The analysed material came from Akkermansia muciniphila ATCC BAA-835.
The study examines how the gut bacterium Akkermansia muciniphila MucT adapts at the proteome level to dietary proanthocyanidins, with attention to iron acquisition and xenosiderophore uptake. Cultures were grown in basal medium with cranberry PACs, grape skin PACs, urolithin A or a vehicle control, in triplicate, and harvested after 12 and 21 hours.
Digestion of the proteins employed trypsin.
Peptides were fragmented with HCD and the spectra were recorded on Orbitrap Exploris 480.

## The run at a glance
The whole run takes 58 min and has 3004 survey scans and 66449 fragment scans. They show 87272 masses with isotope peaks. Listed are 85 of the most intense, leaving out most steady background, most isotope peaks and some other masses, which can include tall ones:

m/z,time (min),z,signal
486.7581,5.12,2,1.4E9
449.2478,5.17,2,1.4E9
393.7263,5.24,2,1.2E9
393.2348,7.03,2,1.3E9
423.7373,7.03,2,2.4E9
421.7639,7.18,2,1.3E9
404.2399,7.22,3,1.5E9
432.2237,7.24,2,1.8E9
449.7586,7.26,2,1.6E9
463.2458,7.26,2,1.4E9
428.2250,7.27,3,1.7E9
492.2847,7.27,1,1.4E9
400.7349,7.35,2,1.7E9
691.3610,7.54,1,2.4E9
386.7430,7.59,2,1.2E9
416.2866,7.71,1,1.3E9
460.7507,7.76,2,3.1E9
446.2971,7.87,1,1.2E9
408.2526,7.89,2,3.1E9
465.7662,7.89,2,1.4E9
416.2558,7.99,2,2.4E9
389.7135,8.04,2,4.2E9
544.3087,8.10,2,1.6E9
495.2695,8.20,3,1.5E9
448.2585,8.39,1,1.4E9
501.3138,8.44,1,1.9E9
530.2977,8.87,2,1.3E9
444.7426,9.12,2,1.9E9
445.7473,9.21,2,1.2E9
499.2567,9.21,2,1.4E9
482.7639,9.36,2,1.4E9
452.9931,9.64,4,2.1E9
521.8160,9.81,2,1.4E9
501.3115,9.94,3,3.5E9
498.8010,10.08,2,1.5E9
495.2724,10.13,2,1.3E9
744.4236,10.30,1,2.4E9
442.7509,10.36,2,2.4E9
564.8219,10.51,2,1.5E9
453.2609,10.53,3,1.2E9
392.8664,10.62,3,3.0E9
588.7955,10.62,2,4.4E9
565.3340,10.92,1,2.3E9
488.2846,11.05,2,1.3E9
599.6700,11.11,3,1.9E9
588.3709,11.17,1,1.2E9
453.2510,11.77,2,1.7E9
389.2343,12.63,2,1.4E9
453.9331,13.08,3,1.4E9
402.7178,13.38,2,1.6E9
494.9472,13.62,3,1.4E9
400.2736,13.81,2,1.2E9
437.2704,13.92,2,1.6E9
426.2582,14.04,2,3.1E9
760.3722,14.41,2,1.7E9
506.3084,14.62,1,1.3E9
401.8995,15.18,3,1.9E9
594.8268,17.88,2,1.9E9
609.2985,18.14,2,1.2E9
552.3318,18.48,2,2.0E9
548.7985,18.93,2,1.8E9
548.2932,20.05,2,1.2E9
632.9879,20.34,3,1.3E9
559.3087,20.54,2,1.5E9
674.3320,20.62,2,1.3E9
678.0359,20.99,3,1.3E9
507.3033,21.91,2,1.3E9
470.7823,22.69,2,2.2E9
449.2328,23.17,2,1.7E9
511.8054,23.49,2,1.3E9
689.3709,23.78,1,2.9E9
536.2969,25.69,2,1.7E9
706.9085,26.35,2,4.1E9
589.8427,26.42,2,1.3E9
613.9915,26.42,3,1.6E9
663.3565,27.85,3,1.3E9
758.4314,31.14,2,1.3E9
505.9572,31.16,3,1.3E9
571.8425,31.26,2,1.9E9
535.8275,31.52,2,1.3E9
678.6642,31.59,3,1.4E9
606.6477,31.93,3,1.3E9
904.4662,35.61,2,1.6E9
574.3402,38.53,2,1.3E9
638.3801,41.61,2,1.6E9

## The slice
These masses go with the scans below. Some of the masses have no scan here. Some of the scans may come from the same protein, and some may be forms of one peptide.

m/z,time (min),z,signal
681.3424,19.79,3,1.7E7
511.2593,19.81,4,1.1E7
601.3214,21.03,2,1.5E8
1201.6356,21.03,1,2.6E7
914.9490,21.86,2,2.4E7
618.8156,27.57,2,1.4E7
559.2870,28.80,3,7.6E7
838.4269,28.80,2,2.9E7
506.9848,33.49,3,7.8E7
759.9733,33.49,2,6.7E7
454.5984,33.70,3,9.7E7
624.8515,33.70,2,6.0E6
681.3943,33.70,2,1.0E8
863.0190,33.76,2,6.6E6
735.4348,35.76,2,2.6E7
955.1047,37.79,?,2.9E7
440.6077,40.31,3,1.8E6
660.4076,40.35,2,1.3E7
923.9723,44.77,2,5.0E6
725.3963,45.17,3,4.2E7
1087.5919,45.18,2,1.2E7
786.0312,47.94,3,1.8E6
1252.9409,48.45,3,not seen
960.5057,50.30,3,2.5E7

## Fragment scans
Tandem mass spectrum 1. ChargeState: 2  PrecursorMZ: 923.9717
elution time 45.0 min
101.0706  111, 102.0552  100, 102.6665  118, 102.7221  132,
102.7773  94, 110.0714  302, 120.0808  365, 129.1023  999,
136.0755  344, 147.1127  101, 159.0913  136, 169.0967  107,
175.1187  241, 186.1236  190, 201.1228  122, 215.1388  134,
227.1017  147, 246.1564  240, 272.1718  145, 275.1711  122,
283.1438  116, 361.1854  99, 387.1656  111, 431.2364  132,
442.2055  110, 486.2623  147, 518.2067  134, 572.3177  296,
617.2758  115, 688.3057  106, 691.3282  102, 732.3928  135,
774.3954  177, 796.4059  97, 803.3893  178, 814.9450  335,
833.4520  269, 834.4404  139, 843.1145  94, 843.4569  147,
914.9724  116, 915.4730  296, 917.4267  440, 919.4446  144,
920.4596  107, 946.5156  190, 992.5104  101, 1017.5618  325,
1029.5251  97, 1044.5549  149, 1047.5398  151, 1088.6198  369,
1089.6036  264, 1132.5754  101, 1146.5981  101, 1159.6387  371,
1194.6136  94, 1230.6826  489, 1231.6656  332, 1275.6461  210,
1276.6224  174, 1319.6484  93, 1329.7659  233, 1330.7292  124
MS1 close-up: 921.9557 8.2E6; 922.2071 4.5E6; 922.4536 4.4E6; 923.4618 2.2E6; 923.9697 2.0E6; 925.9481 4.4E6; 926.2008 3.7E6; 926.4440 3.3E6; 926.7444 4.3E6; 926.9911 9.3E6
Fragment matches:
| m/z | ion |
|---|---|
| 175.1187 | y1 |
| 246.1564 | y2 |
| 361.1854 | y3 |
| 732.3928 | y7 |
| 833.4520 | y8 |
| 946.5156 | y9 |
| 1017.5618 | y10 |
| 1088.6198 | y11 |
| 1159.6387 | y12 |
| 1230.6826 | y13 |
| 1329.7659 | y14 |
| 814.9450 | y17^2+ |
| 387.1656 | b4 |
| 518.2067 | b5 |
| 617.2758 | b6 |
| 688.3057 | b7 |
| 914.9724 | precursor-H2O^2+ |
| 915.4730 | precursor-NH3^2+ |
Match: MSPAMVAAAALTGKVSDAR
Assignment confidence: fairly confident, 90%
From: 3-isopropylmalate dehydratase large subunit (leuC, B2UPW8)

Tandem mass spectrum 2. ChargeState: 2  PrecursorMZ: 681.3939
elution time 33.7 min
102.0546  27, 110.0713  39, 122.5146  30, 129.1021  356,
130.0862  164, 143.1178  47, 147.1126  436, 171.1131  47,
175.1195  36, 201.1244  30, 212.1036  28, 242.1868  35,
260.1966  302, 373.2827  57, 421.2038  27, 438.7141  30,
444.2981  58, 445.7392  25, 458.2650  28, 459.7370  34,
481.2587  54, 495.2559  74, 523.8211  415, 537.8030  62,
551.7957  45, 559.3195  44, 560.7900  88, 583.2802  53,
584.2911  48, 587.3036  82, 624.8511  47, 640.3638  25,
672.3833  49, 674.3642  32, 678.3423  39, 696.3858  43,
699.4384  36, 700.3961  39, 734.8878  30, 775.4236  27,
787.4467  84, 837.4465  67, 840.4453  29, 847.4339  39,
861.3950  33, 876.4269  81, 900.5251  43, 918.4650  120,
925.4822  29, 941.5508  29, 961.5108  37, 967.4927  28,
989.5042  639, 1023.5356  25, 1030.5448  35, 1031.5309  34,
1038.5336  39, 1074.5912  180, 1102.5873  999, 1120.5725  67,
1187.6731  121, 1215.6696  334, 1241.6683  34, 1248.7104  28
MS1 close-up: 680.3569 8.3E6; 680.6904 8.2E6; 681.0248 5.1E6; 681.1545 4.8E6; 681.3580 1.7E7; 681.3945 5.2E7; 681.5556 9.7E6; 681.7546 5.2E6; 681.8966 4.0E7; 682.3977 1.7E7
Fragment matches:
| m/z | ion |
|---|---|
| 147.1126 | y1 |
| 260.1966 | y2 |
| 373.2827 | y3 |
| 523.8211 | y9^2+ |
| 624.8511 | y11^2+ |
| 201.1244 | b2 |
| 847.4339 | b7 |
| 918.4650 | b8 |
| 459.7370 | b8^2+ |
| 989.5042 | b9 |
| 495.2559 | b9^2+ |
| 1102.5873 | b10 |
| 551.7957 | b10^2+ |
| 1215.6696 | b11 |
| 129.1021 | y1-H2O |
| 130.0862 | y1-NH3 |
| 242.1868 | y2-H2O |
| 961.5108 | a9 |
| 1074.5912 | a10 |
| 1187.6731 | a11 |
| 672.3833 | precursor-H2O^2+ |
| 143.1178 | internal-VA-CO |
| 171.1131 | internal-VA |
| 102.0546 | E immonium |
Match: ISDFREVAALIK
Assignment confidence: confident, 99%
From: 3-isopropylmalate dehydratase large subunit (leuC, B2UPW8)
Further peaks fit a co-eluting peptide: GALPWHLPDDLK (2+, m/z 681.36): y5 587.3036, b7 775.4236, y7 837.4465, y9 1120.5725

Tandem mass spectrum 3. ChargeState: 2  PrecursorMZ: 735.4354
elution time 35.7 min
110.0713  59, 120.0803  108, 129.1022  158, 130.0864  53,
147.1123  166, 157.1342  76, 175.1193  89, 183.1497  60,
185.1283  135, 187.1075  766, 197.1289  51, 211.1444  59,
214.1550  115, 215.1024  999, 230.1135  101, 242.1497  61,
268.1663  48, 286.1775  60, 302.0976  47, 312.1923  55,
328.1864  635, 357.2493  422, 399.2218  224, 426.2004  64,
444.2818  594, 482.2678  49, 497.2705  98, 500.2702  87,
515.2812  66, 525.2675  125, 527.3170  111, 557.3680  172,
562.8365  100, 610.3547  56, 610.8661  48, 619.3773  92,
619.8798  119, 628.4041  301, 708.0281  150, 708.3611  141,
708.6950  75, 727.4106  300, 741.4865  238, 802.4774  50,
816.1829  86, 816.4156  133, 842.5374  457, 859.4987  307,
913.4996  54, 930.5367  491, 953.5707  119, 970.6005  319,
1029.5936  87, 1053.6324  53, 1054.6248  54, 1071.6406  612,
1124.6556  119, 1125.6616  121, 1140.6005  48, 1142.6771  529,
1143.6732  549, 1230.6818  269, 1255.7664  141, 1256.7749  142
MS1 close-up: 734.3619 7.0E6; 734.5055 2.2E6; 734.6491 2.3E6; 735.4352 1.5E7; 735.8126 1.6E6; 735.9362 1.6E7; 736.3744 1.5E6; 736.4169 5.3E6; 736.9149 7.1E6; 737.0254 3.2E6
Fragment matches:
| m/z | ion |
|---|---|
| 147.1123 | y1 |
| 357.2493 | y3 |
| 444.2818 | y4 |
| 557.3680 | y5 |
| 628.4041 | y6 |
| 741.4865 | y7 |
| 842.5374 | y8 |
| 970.6005 | y9 |
| 1071.6406 | y10 |
| 1142.6771 | y11 |
| 1255.7664 | y12 |
| 215.1024 | b2 |
| 328.1864 | b3 |
| 399.2218 | b4 |
| 500.2702 | b5 |
| 913.4996 | b9 |
| 129.1022 | y1-H2O |
| 130.0864 | y1-NH3 |
| 953.5707 | y9-NH3 |
| 1053.6324 | y10-H2O |
| 1054.6248 | y10-NH3 |
| 527.3170 | y10-H2O^2+ |
| 1124.6556 | y11-H2O |
| 1125.6616 | y11-NH3 |
| 562.8365 | y11-H2O^2+ |
| 619.3773 | y12-H2O^2+ |
| 187.1075 | a2 |
| 157.1342 | internal-LA-CO |
| 183.1497 | internal-PL-CO |
| 185.1283 | internal-LA |
| 211.1444 | internal-PL |
| 230.1135 | internal-TQ |
| 268.1663 | internal-LAT-H2O |
| 286.1775 | internal-LAT |
| 619.8798 | y12-H2O^2+ M+1 |
| 1143.6732 | y11 M+1 |
| 1256.7749 | y12 M+1 |
Match: DVLATQTLALSPLK
Assignment confidence: confident, 99%
From: 3-isopropylmalate dehydratase large subunit (leuC, B2UPW8)

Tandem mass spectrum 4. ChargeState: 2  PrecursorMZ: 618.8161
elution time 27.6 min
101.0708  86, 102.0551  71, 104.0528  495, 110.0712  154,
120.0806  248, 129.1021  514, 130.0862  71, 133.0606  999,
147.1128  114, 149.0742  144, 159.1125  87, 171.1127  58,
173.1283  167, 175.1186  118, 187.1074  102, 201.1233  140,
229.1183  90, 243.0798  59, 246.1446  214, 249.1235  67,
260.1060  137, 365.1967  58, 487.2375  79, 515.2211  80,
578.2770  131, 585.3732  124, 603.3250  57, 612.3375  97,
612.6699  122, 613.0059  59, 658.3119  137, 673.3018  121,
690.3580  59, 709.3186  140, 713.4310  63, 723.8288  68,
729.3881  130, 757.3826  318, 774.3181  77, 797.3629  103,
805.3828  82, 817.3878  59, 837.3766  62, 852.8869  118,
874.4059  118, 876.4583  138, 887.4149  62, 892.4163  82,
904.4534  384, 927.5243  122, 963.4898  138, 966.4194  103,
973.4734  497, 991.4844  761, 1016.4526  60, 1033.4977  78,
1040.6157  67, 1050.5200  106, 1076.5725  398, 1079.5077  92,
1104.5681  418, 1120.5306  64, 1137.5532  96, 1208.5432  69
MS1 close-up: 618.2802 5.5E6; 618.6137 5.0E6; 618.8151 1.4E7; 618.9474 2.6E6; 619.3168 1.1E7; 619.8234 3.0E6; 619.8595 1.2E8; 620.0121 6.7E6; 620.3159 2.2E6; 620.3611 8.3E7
Fragment matches:
| m/z | ion |
|---|---|
| 133.0606 | y1 |
| 246.1446 | y2 |
| 1050.5200 | y9 |
| 1137.5532 | y10 |
| 187.1074 | b2 |
| 658.3119 | b6 |
| 757.3826 | b7 |
| 904.4534 | b8 |
| 991.4844 | b9 |
| 1104.5681 | b10 |
| 229.1183 | y2-NH3 |
| 1033.4977 | y9-NH3 |
| 1120.5306 | y10-NH3 |
| 973.4734 | b9-H2O |
| 487.2375 | b9-H2O^2+ |
| 159.1125 | a2 |
| 729.3881 | a7 |
| 876.4583 | a8 |
| 963.4898 | a9 |
| 1076.5725 | a10 |
| 173.1283 | internal-SL-CO |
| 201.1233 | internal-SL |
| 102.0551 | E immonium |
| 120.0806 | F immonium |
Match: VSDAREVFSLN
Assignment confidence: confident, 99%
From: 3-isopropylmalate dehydratase large subunit (leuC, B2UPW8)

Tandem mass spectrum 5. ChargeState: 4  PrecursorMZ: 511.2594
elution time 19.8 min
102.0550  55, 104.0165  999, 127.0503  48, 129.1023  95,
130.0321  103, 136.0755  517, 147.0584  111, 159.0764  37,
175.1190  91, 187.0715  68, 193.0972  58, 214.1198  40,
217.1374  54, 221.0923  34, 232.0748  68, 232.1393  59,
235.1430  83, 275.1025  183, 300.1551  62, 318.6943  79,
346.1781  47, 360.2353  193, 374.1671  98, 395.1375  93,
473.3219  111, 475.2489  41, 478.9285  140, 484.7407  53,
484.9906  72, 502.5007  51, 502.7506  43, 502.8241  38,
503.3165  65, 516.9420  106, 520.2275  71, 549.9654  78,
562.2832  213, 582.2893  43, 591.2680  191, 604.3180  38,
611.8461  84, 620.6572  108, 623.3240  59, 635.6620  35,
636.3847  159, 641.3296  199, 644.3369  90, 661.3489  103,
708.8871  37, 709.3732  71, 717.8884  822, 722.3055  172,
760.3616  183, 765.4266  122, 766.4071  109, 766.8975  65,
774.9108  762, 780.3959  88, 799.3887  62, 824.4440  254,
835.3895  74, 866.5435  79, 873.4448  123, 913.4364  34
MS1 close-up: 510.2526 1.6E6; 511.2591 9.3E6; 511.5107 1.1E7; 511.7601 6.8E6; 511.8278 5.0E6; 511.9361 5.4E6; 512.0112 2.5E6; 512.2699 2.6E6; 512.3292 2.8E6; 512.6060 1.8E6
Fragment matches:
| m/z | ion |
|---|---|
| 175.1190 | y1 |
| 232.1393 | y2 |
| 360.2353 | y3 |
| 473.3219 | y4 |
| 636.3847 | y5 |
| 318.6943 | y5^2+ |
| 765.4266 | y6 |
| 611.8461 | y10^2+ |
| 717.8884 | y12^2+ |
| 478.9285 | y12^3+ |
| 774.9108 | y13^2+ |
| 516.9420 | y13^3+ |
| 824.4440 | y14^2+ |
| 549.9654 | y14^3+ |
| 604.3180 | y15^3+ |
| 623.3240 | y16^3+ |
| 232.0748 | b2 |
| 395.1375 | b3 |
| 708.8871 | y12-H2O^2+ |
| 709.3732 | y12-NH3^2+ |
| 147.0584 | a1 |
| 193.0972 | internal-GY-CO |
| 214.1198 | internal-VN |
| 221.0923 | internal-GY |
| 102.0550 | E immonium |
| 136.0755 | Y immonium |
Match: C[+71.0371]GYVNPDRTTVEYIKGR
Assignment confidence: fairly confident, 85%
From: 3-isopropylmalate dehydratase large subunit (leuC, B2UPW8)

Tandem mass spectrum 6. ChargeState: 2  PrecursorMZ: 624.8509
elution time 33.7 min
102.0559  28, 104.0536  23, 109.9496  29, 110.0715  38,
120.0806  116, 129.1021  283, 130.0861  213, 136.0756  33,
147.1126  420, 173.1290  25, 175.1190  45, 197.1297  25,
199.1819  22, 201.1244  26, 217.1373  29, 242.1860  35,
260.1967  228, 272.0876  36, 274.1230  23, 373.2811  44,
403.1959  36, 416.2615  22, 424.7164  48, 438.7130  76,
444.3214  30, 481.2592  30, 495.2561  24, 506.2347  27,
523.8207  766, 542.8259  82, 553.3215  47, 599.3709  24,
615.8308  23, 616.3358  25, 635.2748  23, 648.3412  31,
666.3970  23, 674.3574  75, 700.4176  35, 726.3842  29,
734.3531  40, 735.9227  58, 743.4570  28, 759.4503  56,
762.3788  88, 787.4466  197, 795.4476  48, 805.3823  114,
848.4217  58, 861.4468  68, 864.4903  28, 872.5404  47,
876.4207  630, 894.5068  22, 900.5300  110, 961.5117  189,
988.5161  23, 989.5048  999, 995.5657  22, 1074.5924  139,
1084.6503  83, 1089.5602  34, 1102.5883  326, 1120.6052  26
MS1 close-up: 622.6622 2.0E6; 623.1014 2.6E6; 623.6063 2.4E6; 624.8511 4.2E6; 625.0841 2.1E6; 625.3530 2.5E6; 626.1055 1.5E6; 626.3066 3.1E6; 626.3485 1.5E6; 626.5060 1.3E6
Relative to scan 2, the neutral mass is about 113.09 Da lighter. The two peak together, so the shorter may have broken off the longer in the ion source. The peaks in common include scan 2's y1, y2, y3 and y9^2+. Shifted by that mass, divided by the ion's charge: scan 2's b7 to 734.3531 (b6 here), b8 to 805.3823 (b7 here), b8^2+ to 403.1959 (b7^2+ here), b9 to 876.4207 (b8 here), b9^2+ to 438.7130 (b8^2+ here).
Fragment matches:
| m/z | ion |
|---|---|
| 147.1126 | y1 |
| 260.1967 | y2 |
| 373.2811 | y3 |
| 444.3214 | y4 |
| 523.8207 | y9^2+ |
| 506.2347 | b4 |
| 635.2748 | b5 |
| 734.3531 | b6 |
| 805.3823 | b7 |
| 403.1959 | b7^2+ |
| 876.4207 | b8 |
| 438.7130 | b8^2+ |
| 989.5048 | b9 |
| 495.2561 | b9^2+ |
| 1102.5883 | b10 |
| 129.1021 | y1-H2O |
| 130.0861 | y1-NH3 |
| 242.1860 | y2-H2O |
| 848.4217 | a8 |
| 961.5117 | a9 |
| 1074.5924 | a10 |
| 616.3358 | precursor-NH3^2+ |
| 102.0559 | E immonium |
| 120.0806 | F immonium |
Match: SDFREVAALIK
Assignment confidence: confident, 99%
From: 3-isopropylmalate dehydratase large subunit (leuC, B2UPW8)

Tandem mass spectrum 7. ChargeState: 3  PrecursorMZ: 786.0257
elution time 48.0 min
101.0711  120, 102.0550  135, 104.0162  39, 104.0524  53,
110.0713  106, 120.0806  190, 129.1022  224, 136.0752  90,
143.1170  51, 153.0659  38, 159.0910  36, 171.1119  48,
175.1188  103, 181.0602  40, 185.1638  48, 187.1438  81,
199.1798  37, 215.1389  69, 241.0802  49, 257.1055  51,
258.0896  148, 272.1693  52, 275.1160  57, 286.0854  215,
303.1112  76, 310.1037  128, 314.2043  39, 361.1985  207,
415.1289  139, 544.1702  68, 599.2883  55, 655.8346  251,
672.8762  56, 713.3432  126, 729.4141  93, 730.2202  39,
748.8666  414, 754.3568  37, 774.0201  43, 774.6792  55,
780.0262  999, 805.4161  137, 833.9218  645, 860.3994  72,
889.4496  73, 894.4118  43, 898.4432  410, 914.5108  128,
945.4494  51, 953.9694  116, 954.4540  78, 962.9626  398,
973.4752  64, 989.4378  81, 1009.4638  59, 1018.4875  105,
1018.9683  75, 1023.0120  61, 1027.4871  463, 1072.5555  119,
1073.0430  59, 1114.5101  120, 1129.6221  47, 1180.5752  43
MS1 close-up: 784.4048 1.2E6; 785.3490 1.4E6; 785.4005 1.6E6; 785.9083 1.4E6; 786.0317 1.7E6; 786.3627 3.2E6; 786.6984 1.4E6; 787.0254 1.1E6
Fragment matches:
| m/z | ion |
|---|---|
| 175.1188 | y1 |
| 361.1985 | y2 |
| 894.4118 | y7 |
| 599.2883 | y9^2+ |
| 655.8346 | y10^2+ |
| 713.3432 | y11^2+ |
| 748.8666 | y12^2+ |
| 805.4161 | y13^2+ |
| 833.9218 | y14^2+ |
| 898.4432 | y15^2+ |
| 962.9626 | y16^2+ |
| 1027.4871 | y17^2+ |
| 1114.5101 | y18^2+ |
| 303.1112 | b2 |
| 953.9694 | y16-H2O^2+ |
| 954.4540 | y16-NH3^2+ |
| 1018.4875 | y17-H2O^2+ |
| 1018.9683 | y17-NH3^2+ |
| 286.0854 | b2-NH3 |
| 415.1289 | b3-NH3 |
| 544.1702 | b4-NH3 |
| 989.4378 | b17-H2O^2+ |
| 101.0711 | a1 |
| 275.1160 | a2 |
| 780.0262 | precursor-H2O^3+ |
| 143.1170 | internal-GI-CO |
| 171.1119 | internal-GI |
| 102.0550 | E immonium |
| 120.0806 | F immonium |
| 159.0910 | W immonium |
Match: QC[+71.0371]EEEGIADIFREAGFEWR
Assignment confidence: fairly confident, 90%
From: 3-isopropylmalate dehydratase large subunit (leuC, B2UPW8)

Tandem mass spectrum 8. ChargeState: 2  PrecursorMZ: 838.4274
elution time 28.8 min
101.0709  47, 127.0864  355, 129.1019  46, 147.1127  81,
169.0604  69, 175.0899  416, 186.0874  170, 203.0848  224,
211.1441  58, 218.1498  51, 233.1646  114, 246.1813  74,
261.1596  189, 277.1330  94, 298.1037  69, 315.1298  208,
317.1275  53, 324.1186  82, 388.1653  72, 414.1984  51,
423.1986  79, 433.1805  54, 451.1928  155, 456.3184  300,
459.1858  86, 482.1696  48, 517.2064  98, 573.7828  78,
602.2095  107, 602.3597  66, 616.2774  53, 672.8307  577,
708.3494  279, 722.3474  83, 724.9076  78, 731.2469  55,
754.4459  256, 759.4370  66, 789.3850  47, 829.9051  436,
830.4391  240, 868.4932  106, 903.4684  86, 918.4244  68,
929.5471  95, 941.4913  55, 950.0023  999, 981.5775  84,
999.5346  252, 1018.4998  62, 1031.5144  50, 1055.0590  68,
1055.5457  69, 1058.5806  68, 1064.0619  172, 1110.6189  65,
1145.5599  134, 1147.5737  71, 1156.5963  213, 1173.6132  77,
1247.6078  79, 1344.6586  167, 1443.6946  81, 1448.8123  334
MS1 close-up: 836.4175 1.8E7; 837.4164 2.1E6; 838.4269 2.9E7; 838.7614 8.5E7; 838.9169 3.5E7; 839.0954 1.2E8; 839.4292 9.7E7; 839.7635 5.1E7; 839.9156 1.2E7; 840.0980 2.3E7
Fragment matches:
| m/z | ion |
|---|---|
| 602.3597 | y5 |
| 903.4684 | y7 |
| 1018.4998 | y8 |
| 573.7828 | y10^2+ |
| 1247.6078 | y11 |
| 1344.6586 | y12 |
| 672.8307 | y12^2+ |
| 708.3494 | y13^2+ |
| 261.1596 | b2 |
| 233.1646 | a2 |
| 829.9051 | precursor-NH3^2+ |
Match: LFAPTGADWDKAVER
Assignment confidence: confident, 99%
From: 3-isopropylmalate dehydratase large subunit (leuC, B2UPW8)
Further peaks fit a co-eluting peptide: AMGQEVPESHPQLELNPSNPLVK (3+, m/z 838.76): y1 147.1127, b2 203.0848, y2 246.1813, b4 388.1653, y4 456.3184, b5 517.2064, b6 616.2774, y7 754.4459, y8 868.4932, y9 981.5775, y10 1110.6189, y13 1448.8123

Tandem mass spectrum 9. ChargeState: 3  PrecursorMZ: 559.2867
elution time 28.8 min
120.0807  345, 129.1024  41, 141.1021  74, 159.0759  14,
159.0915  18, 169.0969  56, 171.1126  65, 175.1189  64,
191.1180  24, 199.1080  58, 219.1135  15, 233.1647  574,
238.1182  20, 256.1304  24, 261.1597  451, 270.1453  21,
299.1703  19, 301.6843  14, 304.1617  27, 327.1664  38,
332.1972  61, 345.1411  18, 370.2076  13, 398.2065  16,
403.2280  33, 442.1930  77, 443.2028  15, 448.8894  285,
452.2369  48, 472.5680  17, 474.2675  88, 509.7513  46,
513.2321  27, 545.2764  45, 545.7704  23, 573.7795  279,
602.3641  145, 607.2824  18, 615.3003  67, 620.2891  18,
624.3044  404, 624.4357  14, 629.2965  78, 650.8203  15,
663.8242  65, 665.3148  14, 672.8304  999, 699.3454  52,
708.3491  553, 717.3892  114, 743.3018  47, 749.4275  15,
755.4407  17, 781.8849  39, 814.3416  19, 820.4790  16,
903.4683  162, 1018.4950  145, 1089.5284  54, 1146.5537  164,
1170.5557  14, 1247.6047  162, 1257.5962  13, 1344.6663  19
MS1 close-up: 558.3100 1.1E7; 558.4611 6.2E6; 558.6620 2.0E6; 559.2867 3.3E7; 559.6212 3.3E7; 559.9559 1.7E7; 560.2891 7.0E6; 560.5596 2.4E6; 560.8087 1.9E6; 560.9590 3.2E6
Same neutral mass as scan 8, in a different charge state and at about the same time. Shared peaks include scan 8's y5, y7, y8, y10^2+, y11, y12, y12^2+ and y13^2+.
Fragment matches:
| m/z | ion |
|---|---|
| 175.1189 | y1 |
| 304.1617 | y2 |
| 403.2280 | y3 |
| 474.2675 | y4 |
| 602.3641 | y5 |
| 301.6843 | y5^2+ |
| 717.3892 | y6 |
| 903.4683 | y7 |
| 452.2369 | y7^2+ |
| 1018.4950 | y8 |
| 509.7513 | y8^2+ |
| 1089.5284 | y9 |
| 1146.5537 | y10 |
| 573.7795 | y10^2+ |
| 1247.6047 | y11 |
| 624.3044 | y11^2+ |
| 1344.6663 | y12 |
| 672.8304 | y12^2+ |
| 448.8894 | y12^3+ |
| 708.3491 | y13^2+ |
| 472.5680 | y13^3+ |
| 781.8849 | y14^2+ |
| 261.1597 | b2 |
| 332.1972 | b3 |
| 615.3003 | y11-H2O^2+ |
| 663.8242 | y12-H2O^2+ |
| 699.3454 | y13-H2O^2+ |
| 233.1647 | a2 |
| 141.1021 | internal-AP-CO |
| 159.0759 | internal-TG |
| 169.0969 | internal-AP |
| 171.1126 | internal-AV |
| 191.1180 | internal-FA-CO |
| 199.1080 | internal-PT |
| 219.1135 | internal-FA |
| 238.1182 | internal-PTG-H2O |
| 256.1304 | internal-PTG |
| 270.1453 | internal-APT |
| 327.1664 | internal-APTG |
| 345.1411 | internal-TGAD |
| 442.1930 | internal-PTGAD |
| 120.0807 | F immonium |
| 159.0915 | W immonium |
Match: LFAPTGADWDKAVER
Assignment confidence: confident, 99%
From: 3-isopropylmalate dehydratase large subunit (leuC, B2UPW8)

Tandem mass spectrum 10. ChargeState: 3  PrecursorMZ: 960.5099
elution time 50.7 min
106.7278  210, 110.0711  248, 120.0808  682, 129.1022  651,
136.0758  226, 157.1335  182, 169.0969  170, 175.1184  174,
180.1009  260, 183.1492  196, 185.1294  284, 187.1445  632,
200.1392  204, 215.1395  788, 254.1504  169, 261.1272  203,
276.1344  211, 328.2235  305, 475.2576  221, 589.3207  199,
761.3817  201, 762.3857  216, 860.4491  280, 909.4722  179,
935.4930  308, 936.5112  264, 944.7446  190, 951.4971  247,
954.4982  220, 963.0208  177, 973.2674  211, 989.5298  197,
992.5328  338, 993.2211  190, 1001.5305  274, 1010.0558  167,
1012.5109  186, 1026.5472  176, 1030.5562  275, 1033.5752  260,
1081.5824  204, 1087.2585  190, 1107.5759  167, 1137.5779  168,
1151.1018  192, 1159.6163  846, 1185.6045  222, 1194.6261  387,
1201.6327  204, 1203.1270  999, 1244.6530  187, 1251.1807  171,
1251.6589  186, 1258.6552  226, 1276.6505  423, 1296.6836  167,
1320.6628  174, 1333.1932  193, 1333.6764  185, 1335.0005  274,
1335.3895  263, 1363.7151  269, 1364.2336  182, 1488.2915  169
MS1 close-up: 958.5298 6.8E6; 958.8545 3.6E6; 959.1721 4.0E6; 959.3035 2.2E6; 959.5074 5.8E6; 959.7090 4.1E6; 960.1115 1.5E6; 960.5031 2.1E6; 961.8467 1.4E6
Fragment matches:
| m/z | ion |
|---|---|
| 935.4930 | y8 |
| 1010.0558 | y20^2+ |
| 1159.6163 | y23^2+ |
| 1203.1270 | y24^2+ |
| 1276.6505 | y25^2+ |
| 1333.1932 | y26^2+ |
| 215.1395 | b2 |
| 328.2235 | b3 |
| 475.2576 | b4 |
| 1244.6530 | b13 |
| 1151.1018 | b23^2+ |
| 1001.5305 | y20-NH3^2+ |
| 1194.6261 | y24-NH3^2+ |
| 187.1445 | a2 |
| 954.4982 | precursor-H2O^3+ |
| 157.1335 | internal-AL-CO |
| 169.0969 | internal-PA |
| 185.1294 | internal-AL |
| 261.1272 | internal-LM[+15.9949] |
| 120.0808 | F immonium |
Match: TLLM[+15.9949]SPAMVAAAALTGKVSDAREVFSLN
Assignment confidence: fairly confident, 90%
From: 3-isopropylmalate dehydratase large subunit (leuC, B2UPW8)

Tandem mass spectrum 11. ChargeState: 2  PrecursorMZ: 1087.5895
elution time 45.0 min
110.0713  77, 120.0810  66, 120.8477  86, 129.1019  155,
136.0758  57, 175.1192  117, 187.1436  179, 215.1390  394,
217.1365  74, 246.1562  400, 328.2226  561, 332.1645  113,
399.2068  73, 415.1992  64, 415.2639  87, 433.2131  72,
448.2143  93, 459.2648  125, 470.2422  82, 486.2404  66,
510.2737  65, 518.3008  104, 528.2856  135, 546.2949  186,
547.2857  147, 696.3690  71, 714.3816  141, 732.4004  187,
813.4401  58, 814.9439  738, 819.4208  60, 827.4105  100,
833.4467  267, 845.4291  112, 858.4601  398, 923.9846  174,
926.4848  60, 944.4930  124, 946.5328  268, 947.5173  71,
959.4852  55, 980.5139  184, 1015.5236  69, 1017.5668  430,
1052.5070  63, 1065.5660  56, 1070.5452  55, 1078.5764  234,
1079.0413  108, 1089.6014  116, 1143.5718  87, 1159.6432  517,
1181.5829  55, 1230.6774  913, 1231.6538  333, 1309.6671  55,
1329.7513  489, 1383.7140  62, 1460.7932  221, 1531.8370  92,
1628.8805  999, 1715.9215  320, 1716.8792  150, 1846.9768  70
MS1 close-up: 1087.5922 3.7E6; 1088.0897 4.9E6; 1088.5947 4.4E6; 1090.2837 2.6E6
Compared with scan 1, the neutral mass is about 327.24 Da heavier. Shared peaks include scan 1's y7, y8, y9, y10, y12, y13, y14 and y17^2+. Shifted by that mass: scan 1's b5 to 845.4291 (b8 here), b6 to 944.4930 (b9 here), b7 to 1015.5236 (b10 here).
Fragment matches:
| m/z | ion |
|---|---|
| 175.1192 | y1 |
| 246.1562 | y2 |
| 448.2143 | y4 |
| 547.2857 | y5 |
| 732.4004 | y7 |
| 833.4467 | y8 |
| 946.5328 | y9 |
| 1017.5668 | y10 |
| 1159.6432 | y12 |
| 1230.6774 | y13 |
| 1329.7513 | y14 |
| 1460.7932 | y15 |
| 1531.8370 | y16 |
| 1628.8805 | y17 |
| 814.9439 | y17^2+ |
| 1715.9215 | y18 |
| 858.4601 | y18^2+ |
| 1846.9768 | y19 |
| 923.9846 | y19^2+ |
| 980.5139 | y20^2+ |
| 215.1390 | b2 |
| 328.2226 | b3 |
| 459.2648 | b4 |
| 546.2949 | b5 |
| 714.3816 | b7 |
| 845.4291 | b8 |
| 944.4930 | b9 |
| 1015.5236 | b10 |
| 528.2856 | b5-H2O |
| 696.3690 | b7-H2O |
| 827.4105 | b8-H2O |
| 926.4848 | b9-H2O |
| 187.1436 | a2 |
| 518.3008 | a5 |
| 1078.5764 | precursor-H2O^2+ |
| 332.1645 | internal-LMS |
| 399.2068 | internal-PAMV |
| 470.2422 | internal-PAMVA |
Match: TLLMSPAMVAAAALTGKVSDAR
Assignment confidence: confident, 99%
From: 3-isopropylmalate dehydratase large subunit (leuC, B2UPW8)

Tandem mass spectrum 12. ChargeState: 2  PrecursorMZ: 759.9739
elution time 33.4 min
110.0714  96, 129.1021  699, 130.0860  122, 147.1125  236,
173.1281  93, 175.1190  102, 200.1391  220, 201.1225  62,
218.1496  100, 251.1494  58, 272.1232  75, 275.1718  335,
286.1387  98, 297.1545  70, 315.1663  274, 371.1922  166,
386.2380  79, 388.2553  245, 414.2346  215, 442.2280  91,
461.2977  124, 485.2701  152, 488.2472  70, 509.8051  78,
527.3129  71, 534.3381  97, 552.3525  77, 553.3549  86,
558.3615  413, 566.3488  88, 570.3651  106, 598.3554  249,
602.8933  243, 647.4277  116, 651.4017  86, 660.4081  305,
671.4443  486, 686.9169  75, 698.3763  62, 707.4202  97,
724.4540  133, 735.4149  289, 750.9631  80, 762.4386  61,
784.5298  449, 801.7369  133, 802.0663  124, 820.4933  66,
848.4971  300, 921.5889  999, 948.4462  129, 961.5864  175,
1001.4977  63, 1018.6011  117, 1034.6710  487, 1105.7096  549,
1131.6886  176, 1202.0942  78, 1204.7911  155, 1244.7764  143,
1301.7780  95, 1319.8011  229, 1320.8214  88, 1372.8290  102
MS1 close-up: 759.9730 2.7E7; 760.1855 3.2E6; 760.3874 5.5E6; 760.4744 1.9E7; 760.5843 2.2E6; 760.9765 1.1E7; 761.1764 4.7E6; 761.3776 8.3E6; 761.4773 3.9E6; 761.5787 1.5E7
Fragment matches:
| m/z | ion |
|---|---|
| 147.1125 | y1 |
| 218.1496 | y2 |
| 275.1718 | y3 |
| 388.2553 | y4 |
| 558.3615 | y6 |
| 671.4443 | y7 |
| 784.5298 | y8 |
| 921.5889 | y9 |
| 461.2977 | y9^2+ |
| 1034.6710 | y10 |
| 1105.7096 | y11 |
| 553.3549 | y11^2+ |
| 602.8933 | y12^2+ |
| 1319.8011 | y13 |
| 660.4081 | y13^2+ |
| 724.4540 | y14^2+ |
| 200.1391 | b2 |
| 315.1663 | b3 |
| 414.2346 | b4 |
| 485.2701 | b5 |
| 598.3554 | b6 |
| 735.4149 | b7 |
| 848.4971 | b8 |
| 961.5864 | b9 |
| 1018.6011 | b10 |
| 509.8051 | b10^2+ |
| 1131.6886 | b11 |
| 566.3488 | b11^2+ |
| 1244.7764 | b12 |
| 651.4017 | b13^2+ |
| 1372.8290 | b14 |
| 686.9169 | b14^2+ |
| 129.1021 | y1-H2O |
| 130.0860 | y1-NH3 |
| 201.1225 | y2-NH3 |
| 297.1545 | b3-H2O |
| 386.2380 | a4 |
| 570.3651 | a6 |
| 707.4202 | a7 |
| 750.9631 | precursor-H2O^2+ |
| 251.1494 | internal-LH |
| 286.1387 | internal-DVA |
| 110.0714 | H immonium |
Match: AKDVALHIIGLLGAK
Assignment confidence: confident, 99%
From: 3-isopropylmalate dehydratase large subunit (leuC, B2UPW8)

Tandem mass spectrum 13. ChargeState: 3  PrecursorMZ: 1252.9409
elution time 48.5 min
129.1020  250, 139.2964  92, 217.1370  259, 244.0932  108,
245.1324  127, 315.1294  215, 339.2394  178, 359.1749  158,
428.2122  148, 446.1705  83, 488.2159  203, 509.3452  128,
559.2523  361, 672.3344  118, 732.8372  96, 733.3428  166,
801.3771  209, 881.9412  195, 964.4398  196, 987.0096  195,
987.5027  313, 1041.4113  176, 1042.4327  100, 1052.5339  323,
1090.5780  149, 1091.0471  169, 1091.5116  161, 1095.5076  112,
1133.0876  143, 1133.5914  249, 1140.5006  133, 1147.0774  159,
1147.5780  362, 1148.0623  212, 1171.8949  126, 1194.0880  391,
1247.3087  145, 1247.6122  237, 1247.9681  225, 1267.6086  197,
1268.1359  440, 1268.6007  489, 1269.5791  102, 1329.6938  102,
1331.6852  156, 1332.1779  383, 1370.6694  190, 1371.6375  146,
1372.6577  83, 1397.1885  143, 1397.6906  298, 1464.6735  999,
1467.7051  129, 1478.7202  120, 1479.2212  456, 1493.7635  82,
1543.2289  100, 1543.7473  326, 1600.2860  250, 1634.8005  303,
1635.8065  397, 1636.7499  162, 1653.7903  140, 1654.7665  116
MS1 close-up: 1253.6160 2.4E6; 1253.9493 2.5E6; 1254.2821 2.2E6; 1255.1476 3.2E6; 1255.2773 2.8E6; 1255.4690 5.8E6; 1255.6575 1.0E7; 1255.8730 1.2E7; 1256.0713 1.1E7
Fragment matches:
| m/z | ion |
|---|---|
| 1464.6735 | y14 |
| 732.8372 | y14^2+ |
| 1634.8005 | y16 |
| 881.9412 | y17^2+ |
| 987.0096 | y19^2+ |
| 1052.5339 | y20^2+ |
| 1194.0880 | y23^2+ |
| 1267.6086 | y24^2+ |
| 1331.6852 | y25^2+ |
| 1397.1885 | y26^2+ |
| 1478.7202 | y27^2+ |
| 1543.2289 | y28^2+ |
| 245.1324 | b2 |
| 359.1749 | b3 |
| 488.2159 | b4 |
| 559.2523 | b5 |
| 672.3344 | b6 |
| 801.3771 | b7 |
| 964.4398 | b8 |
| 1370.6694 | b11 |
| 1467.7051 | b12 |
| 1653.7903 | b14 |
| 1147.0774 | b20^2+ |
| 1636.7499 | b14-NH3 |
| 217.1370 | a2 |
| 244.0932 | internal-NE |
| 315.1294 | internal-NEA |
| 339.2394 | internal-PLK |
| 428.2122 | internal-INEA |
| 509.3452 | internal-PLKGL |
| 733.3428 | y14^2+ M+1 |
| 987.5027 | y19^2+ M+1 |
| 1147.5780 | b20^2+ M+1 |
| 1332.1779 | y25^2+ M+1 |
| 1397.6906 | y26^2+ M+1 |
| 1635.8065 | y16 M+1 |
Match: MINEALEYMKFPADMPLKGLP[+15.9949]VQVCFVGS[-18.0106]CTNGR
Assignment confidence: tentative, 40%
From: 3-isopropylmalate dehydratase large subunit (leuC, B2UPW8), if the peptide is right

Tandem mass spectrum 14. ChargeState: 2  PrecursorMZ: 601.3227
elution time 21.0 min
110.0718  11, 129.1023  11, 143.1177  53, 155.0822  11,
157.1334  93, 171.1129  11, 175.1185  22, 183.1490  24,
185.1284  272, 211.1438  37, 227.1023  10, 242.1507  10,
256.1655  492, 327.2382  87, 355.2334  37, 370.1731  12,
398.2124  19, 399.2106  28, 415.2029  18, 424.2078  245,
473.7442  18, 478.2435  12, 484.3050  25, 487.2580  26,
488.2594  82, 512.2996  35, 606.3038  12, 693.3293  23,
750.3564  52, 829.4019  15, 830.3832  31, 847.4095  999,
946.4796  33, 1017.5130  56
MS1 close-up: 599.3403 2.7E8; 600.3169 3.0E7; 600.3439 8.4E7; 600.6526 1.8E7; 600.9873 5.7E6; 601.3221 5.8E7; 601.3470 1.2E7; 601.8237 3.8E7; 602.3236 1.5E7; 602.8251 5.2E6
Fragment matches:
| m/z | ion |
|---|---|
| 175.1185 | y1 |
| 478.2435 | y4 |
| 606.3038 | y5 |
| 693.3293 | y6 |
| 750.3564 | y7 |
| 847.4095 | y8 |
| 424.2078 | y8^2+ |
| 946.4796 | y9 |
| 473.7442 | y9^2+ |
| 1017.5130 | y10 |
| 185.1284 | b2 |
| 256.1655 | b3 |
| 355.2334 | b4 |
| 829.4019 | y8-H2O |
| 830.3832 | y8-NH3 |
| 415.2029 | y8-H2O^2+ |
| 157.1334 | a2 |
| 327.2382 | a4 |
| 143.1177 | internal-AV-CO |
| 155.0822 | internal-PG |
| 171.1129 | internal-AV |
| 370.1731 | internal-PGSQ |
Match: ALAVPGSQMTAR
Assignment confidence: confident, 99%
From: 3-isopropylmalate dehydratase large subunit (leuC, B2UPW8)

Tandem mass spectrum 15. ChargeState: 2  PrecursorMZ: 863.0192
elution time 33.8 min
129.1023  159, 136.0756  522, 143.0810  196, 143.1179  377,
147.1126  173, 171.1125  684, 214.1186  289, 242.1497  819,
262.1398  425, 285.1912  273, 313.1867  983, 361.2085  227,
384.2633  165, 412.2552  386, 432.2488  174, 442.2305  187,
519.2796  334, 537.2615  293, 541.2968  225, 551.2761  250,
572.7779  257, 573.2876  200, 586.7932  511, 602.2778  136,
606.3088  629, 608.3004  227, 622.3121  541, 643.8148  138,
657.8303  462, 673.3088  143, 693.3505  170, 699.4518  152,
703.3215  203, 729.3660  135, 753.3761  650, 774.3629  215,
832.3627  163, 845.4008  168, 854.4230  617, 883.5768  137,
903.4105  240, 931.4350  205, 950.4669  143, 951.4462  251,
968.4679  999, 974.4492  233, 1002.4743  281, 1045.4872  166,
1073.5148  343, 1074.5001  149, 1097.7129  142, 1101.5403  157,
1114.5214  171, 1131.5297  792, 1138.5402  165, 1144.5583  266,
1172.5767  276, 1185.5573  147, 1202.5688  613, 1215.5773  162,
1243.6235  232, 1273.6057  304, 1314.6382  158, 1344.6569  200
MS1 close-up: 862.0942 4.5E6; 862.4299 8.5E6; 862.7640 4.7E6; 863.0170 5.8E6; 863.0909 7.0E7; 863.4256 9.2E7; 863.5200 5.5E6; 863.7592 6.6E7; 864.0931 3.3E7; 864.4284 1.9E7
Compared with scan 3, this peptide measures about 255.17 Da heavier. Shifted by that mass: scan 3's y4 to 699.4518 (y6 here), y6 to 883.5768 (y8 here), y8 to 1097.7129 (y10 here).
Fragment matches:
| m/z | ion |
|---|---|
| 699.4518 | y6 |
| 883.5768 | y8 |
| 1097.7129 | y10 |
| 729.3660 | b7 |
Match: DVLATQTLALSPLKVR
Assignment confidence: fairly confident, 90%
From: 3-isopropylmalate dehydratase large subunit (leuC, B2UPW8)

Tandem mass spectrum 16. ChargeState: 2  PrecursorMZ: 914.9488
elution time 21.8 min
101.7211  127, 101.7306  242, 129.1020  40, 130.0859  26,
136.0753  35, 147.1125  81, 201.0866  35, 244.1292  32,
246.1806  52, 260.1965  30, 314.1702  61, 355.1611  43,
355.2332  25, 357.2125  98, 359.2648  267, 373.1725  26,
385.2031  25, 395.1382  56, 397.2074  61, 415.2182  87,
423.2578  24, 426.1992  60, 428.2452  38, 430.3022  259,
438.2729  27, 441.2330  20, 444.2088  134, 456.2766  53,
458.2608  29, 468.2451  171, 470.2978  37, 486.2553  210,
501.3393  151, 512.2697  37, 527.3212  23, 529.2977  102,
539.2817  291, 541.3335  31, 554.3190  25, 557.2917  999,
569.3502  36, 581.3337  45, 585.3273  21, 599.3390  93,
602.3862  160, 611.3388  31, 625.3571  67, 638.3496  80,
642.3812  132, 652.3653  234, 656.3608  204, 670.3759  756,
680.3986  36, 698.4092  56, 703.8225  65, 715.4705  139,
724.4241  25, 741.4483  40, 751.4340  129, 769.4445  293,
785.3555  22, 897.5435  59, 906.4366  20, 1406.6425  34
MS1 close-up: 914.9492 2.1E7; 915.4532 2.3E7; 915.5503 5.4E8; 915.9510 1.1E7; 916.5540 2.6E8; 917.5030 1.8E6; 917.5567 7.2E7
Fragment matches:
| m/z | ion |
|---|---|
| 147.1125 | y1 |
| 260.1965 | y2 |
| 423.2578 | y3 |
| 395.1382 | b3 |
| 1406.6425 | b12 |
| 703.8225 | b12^2+ |
| 785.3555 | b13^2+ |
| 129.1020 | y1-H2O |
| 130.0859 | y1-NH3 |
| 906.4366 | precursor-NH3^2+ |
| 136.0753 | Y immonium |
Match: C[+71.0371]GYVNPDRTTVEYIK
Assignment confidence: doubtful, 35%
From: 3-isopropylmalate dehydratase large subunit (leuC, B2UPW8), if the peptide is right

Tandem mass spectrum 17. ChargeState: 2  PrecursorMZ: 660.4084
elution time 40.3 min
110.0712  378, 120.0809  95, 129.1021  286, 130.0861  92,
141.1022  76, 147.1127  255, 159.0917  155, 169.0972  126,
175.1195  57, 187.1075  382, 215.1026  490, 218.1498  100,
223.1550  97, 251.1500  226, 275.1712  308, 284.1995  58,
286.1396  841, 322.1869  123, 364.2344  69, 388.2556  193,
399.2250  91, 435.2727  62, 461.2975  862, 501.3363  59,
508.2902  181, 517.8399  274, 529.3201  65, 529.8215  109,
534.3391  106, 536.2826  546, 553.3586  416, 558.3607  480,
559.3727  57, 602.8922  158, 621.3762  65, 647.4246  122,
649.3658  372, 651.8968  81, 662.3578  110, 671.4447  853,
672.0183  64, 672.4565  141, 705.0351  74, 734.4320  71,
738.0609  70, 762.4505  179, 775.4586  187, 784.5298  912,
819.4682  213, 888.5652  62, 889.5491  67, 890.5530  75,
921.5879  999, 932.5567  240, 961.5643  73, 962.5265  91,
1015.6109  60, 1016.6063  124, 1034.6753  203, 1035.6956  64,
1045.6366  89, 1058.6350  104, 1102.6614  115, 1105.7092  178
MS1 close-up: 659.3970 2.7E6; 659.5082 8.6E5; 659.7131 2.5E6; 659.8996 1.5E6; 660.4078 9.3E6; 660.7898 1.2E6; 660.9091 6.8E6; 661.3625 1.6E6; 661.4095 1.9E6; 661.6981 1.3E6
Relative to scan 12, this peptide measures about 199.13 Da lighter. Shared peaks include that scan's y7, y8, y9, y9^2+, y10, y11, y11^2+ and y12^2+. Moved by the same mass: that scan's b4 to 215.1026 (b2 here), b5 to 286.1396 (b3 here), b6 to 399.2250 (b4 here), b7 to 536.2826 (b5 here), b8 to 649.3658 (b6 here).
Fragment matches:
| m/z | ion |
|---|---|
| 147.1127 | y1 |
| 218.1498 | y2 |
| 275.1712 | y3 |
| 388.2556 | y4 |
| 501.3363 | y5 |
| 558.3607 | y6 |
| 671.4447 | y7 |
| 784.5298 | y8 |
| 921.5879 | y9 |
| 461.2975 | y9^2+ |
| 1034.6753 | y10 |
| 517.8399 | y10^2+ |
| 1105.7092 | y11 |
| 553.3586 | y11^2+ |
| 602.8922 | y12^2+ |
| 215.1026 | b2 |
| 286.1396 | b3 |
| 399.2250 | b4 |
| 536.2826 | b5 |
| 649.3658 | b6 |
| 762.4505 | b7 |
| 819.4682 | b8 |
| 932.5567 | b9 |
| 1045.6366 | b10 |
| 1102.6614 | b11 |
| 129.1021 | y1-H2O |
| 130.0861 | y1-NH3 |
| 187.1075 | a2 |
| 508.2902 | a5 |
| 621.3762 | a6 |
| 651.8968 | precursor-NH3^2+ |
| 223.1550 | internal-LH-CO |
| 251.1500 | internal-LH |
| 322.1869 | internal-ALH |
| 364.2344 | internal-LHI |
| 435.2727 | internal-ALHI |
| 110.0712 | H immonium |
Match: DVALHIIGLLGAK
Assignment confidence: confident, 99%
From: 3-isopropylmalate dehydratase large subunit (leuC, B2UPW8)

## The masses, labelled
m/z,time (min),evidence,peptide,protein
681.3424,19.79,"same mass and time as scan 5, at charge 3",C[+71.0371]GYVNPDRTTVEYIKGR,leuC
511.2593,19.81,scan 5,C[+71.0371]GYVNPDRTTVEYIKGR,leuC
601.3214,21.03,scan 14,ALAVPGSQMTAR,leuC
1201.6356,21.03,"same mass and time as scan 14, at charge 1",ALAVPGSQMTAR,leuC
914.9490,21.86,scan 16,C[+71.0371]GYVNPDRTTVEYIK (only a guess),"leuC, if the peptide is right"
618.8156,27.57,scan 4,VSDAREVFSLN,leuC
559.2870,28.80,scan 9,LFAPTGADWDKAVER,leuC
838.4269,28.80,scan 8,LFAPTGADWDKAVER,leuC
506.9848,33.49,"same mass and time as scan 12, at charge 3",AKDVALHIIGLLGAK,leuC
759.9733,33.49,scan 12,AKDVALHIIGLLGAK,leuC
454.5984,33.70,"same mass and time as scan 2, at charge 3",ISDFREVAALIK,leuC
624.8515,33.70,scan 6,SDFREVAALIK,leuC
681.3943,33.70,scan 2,ISDFREVAALIK,leuC
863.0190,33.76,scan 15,DVLATQTLALSPLKVR,leuC
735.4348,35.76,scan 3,DVLATQTLALSPLK,leuC
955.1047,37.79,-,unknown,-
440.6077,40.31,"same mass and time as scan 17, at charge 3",DVALHIIGLLGAK,leuC
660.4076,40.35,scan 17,DVALHIIGLLGAK,leuC
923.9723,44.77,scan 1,MSPAMVAAAALTGKVSDAR,leuC
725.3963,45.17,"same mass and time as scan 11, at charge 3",TLLMSPAMVAAAALTGKVSDAR,leuC
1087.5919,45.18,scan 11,TLLMSPAMVAAAALTGKVSDAR,leuC
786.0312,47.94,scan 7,QC[+71.0371]EEEGIADIFREAGFEWR,leuC
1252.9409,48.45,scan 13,MINEALEYMKFPADMPLKGLP[+15.9949]VQVCFVGS[-18.0106]CTNGR (only a guess),"leuC, if the peptide is right"
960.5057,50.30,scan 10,TLLM[+15.9949]SPAMVAAAALTGKVSDAREVFSLN,leuC

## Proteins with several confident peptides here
- Scans 1, 2, 3, 4, 5, 6, 7, 8, 9, 10, 11, 12, 14, 15 and 17: 14 peptides of 3-isopropylmalate dehydratase large subunit (leuC, B2UPW8). These scans cover residues 151-166, 180-194, 230-261, 352-363, 373-403 and 443-470 of its 470 residues. Scans 13 and 16 may belong here too.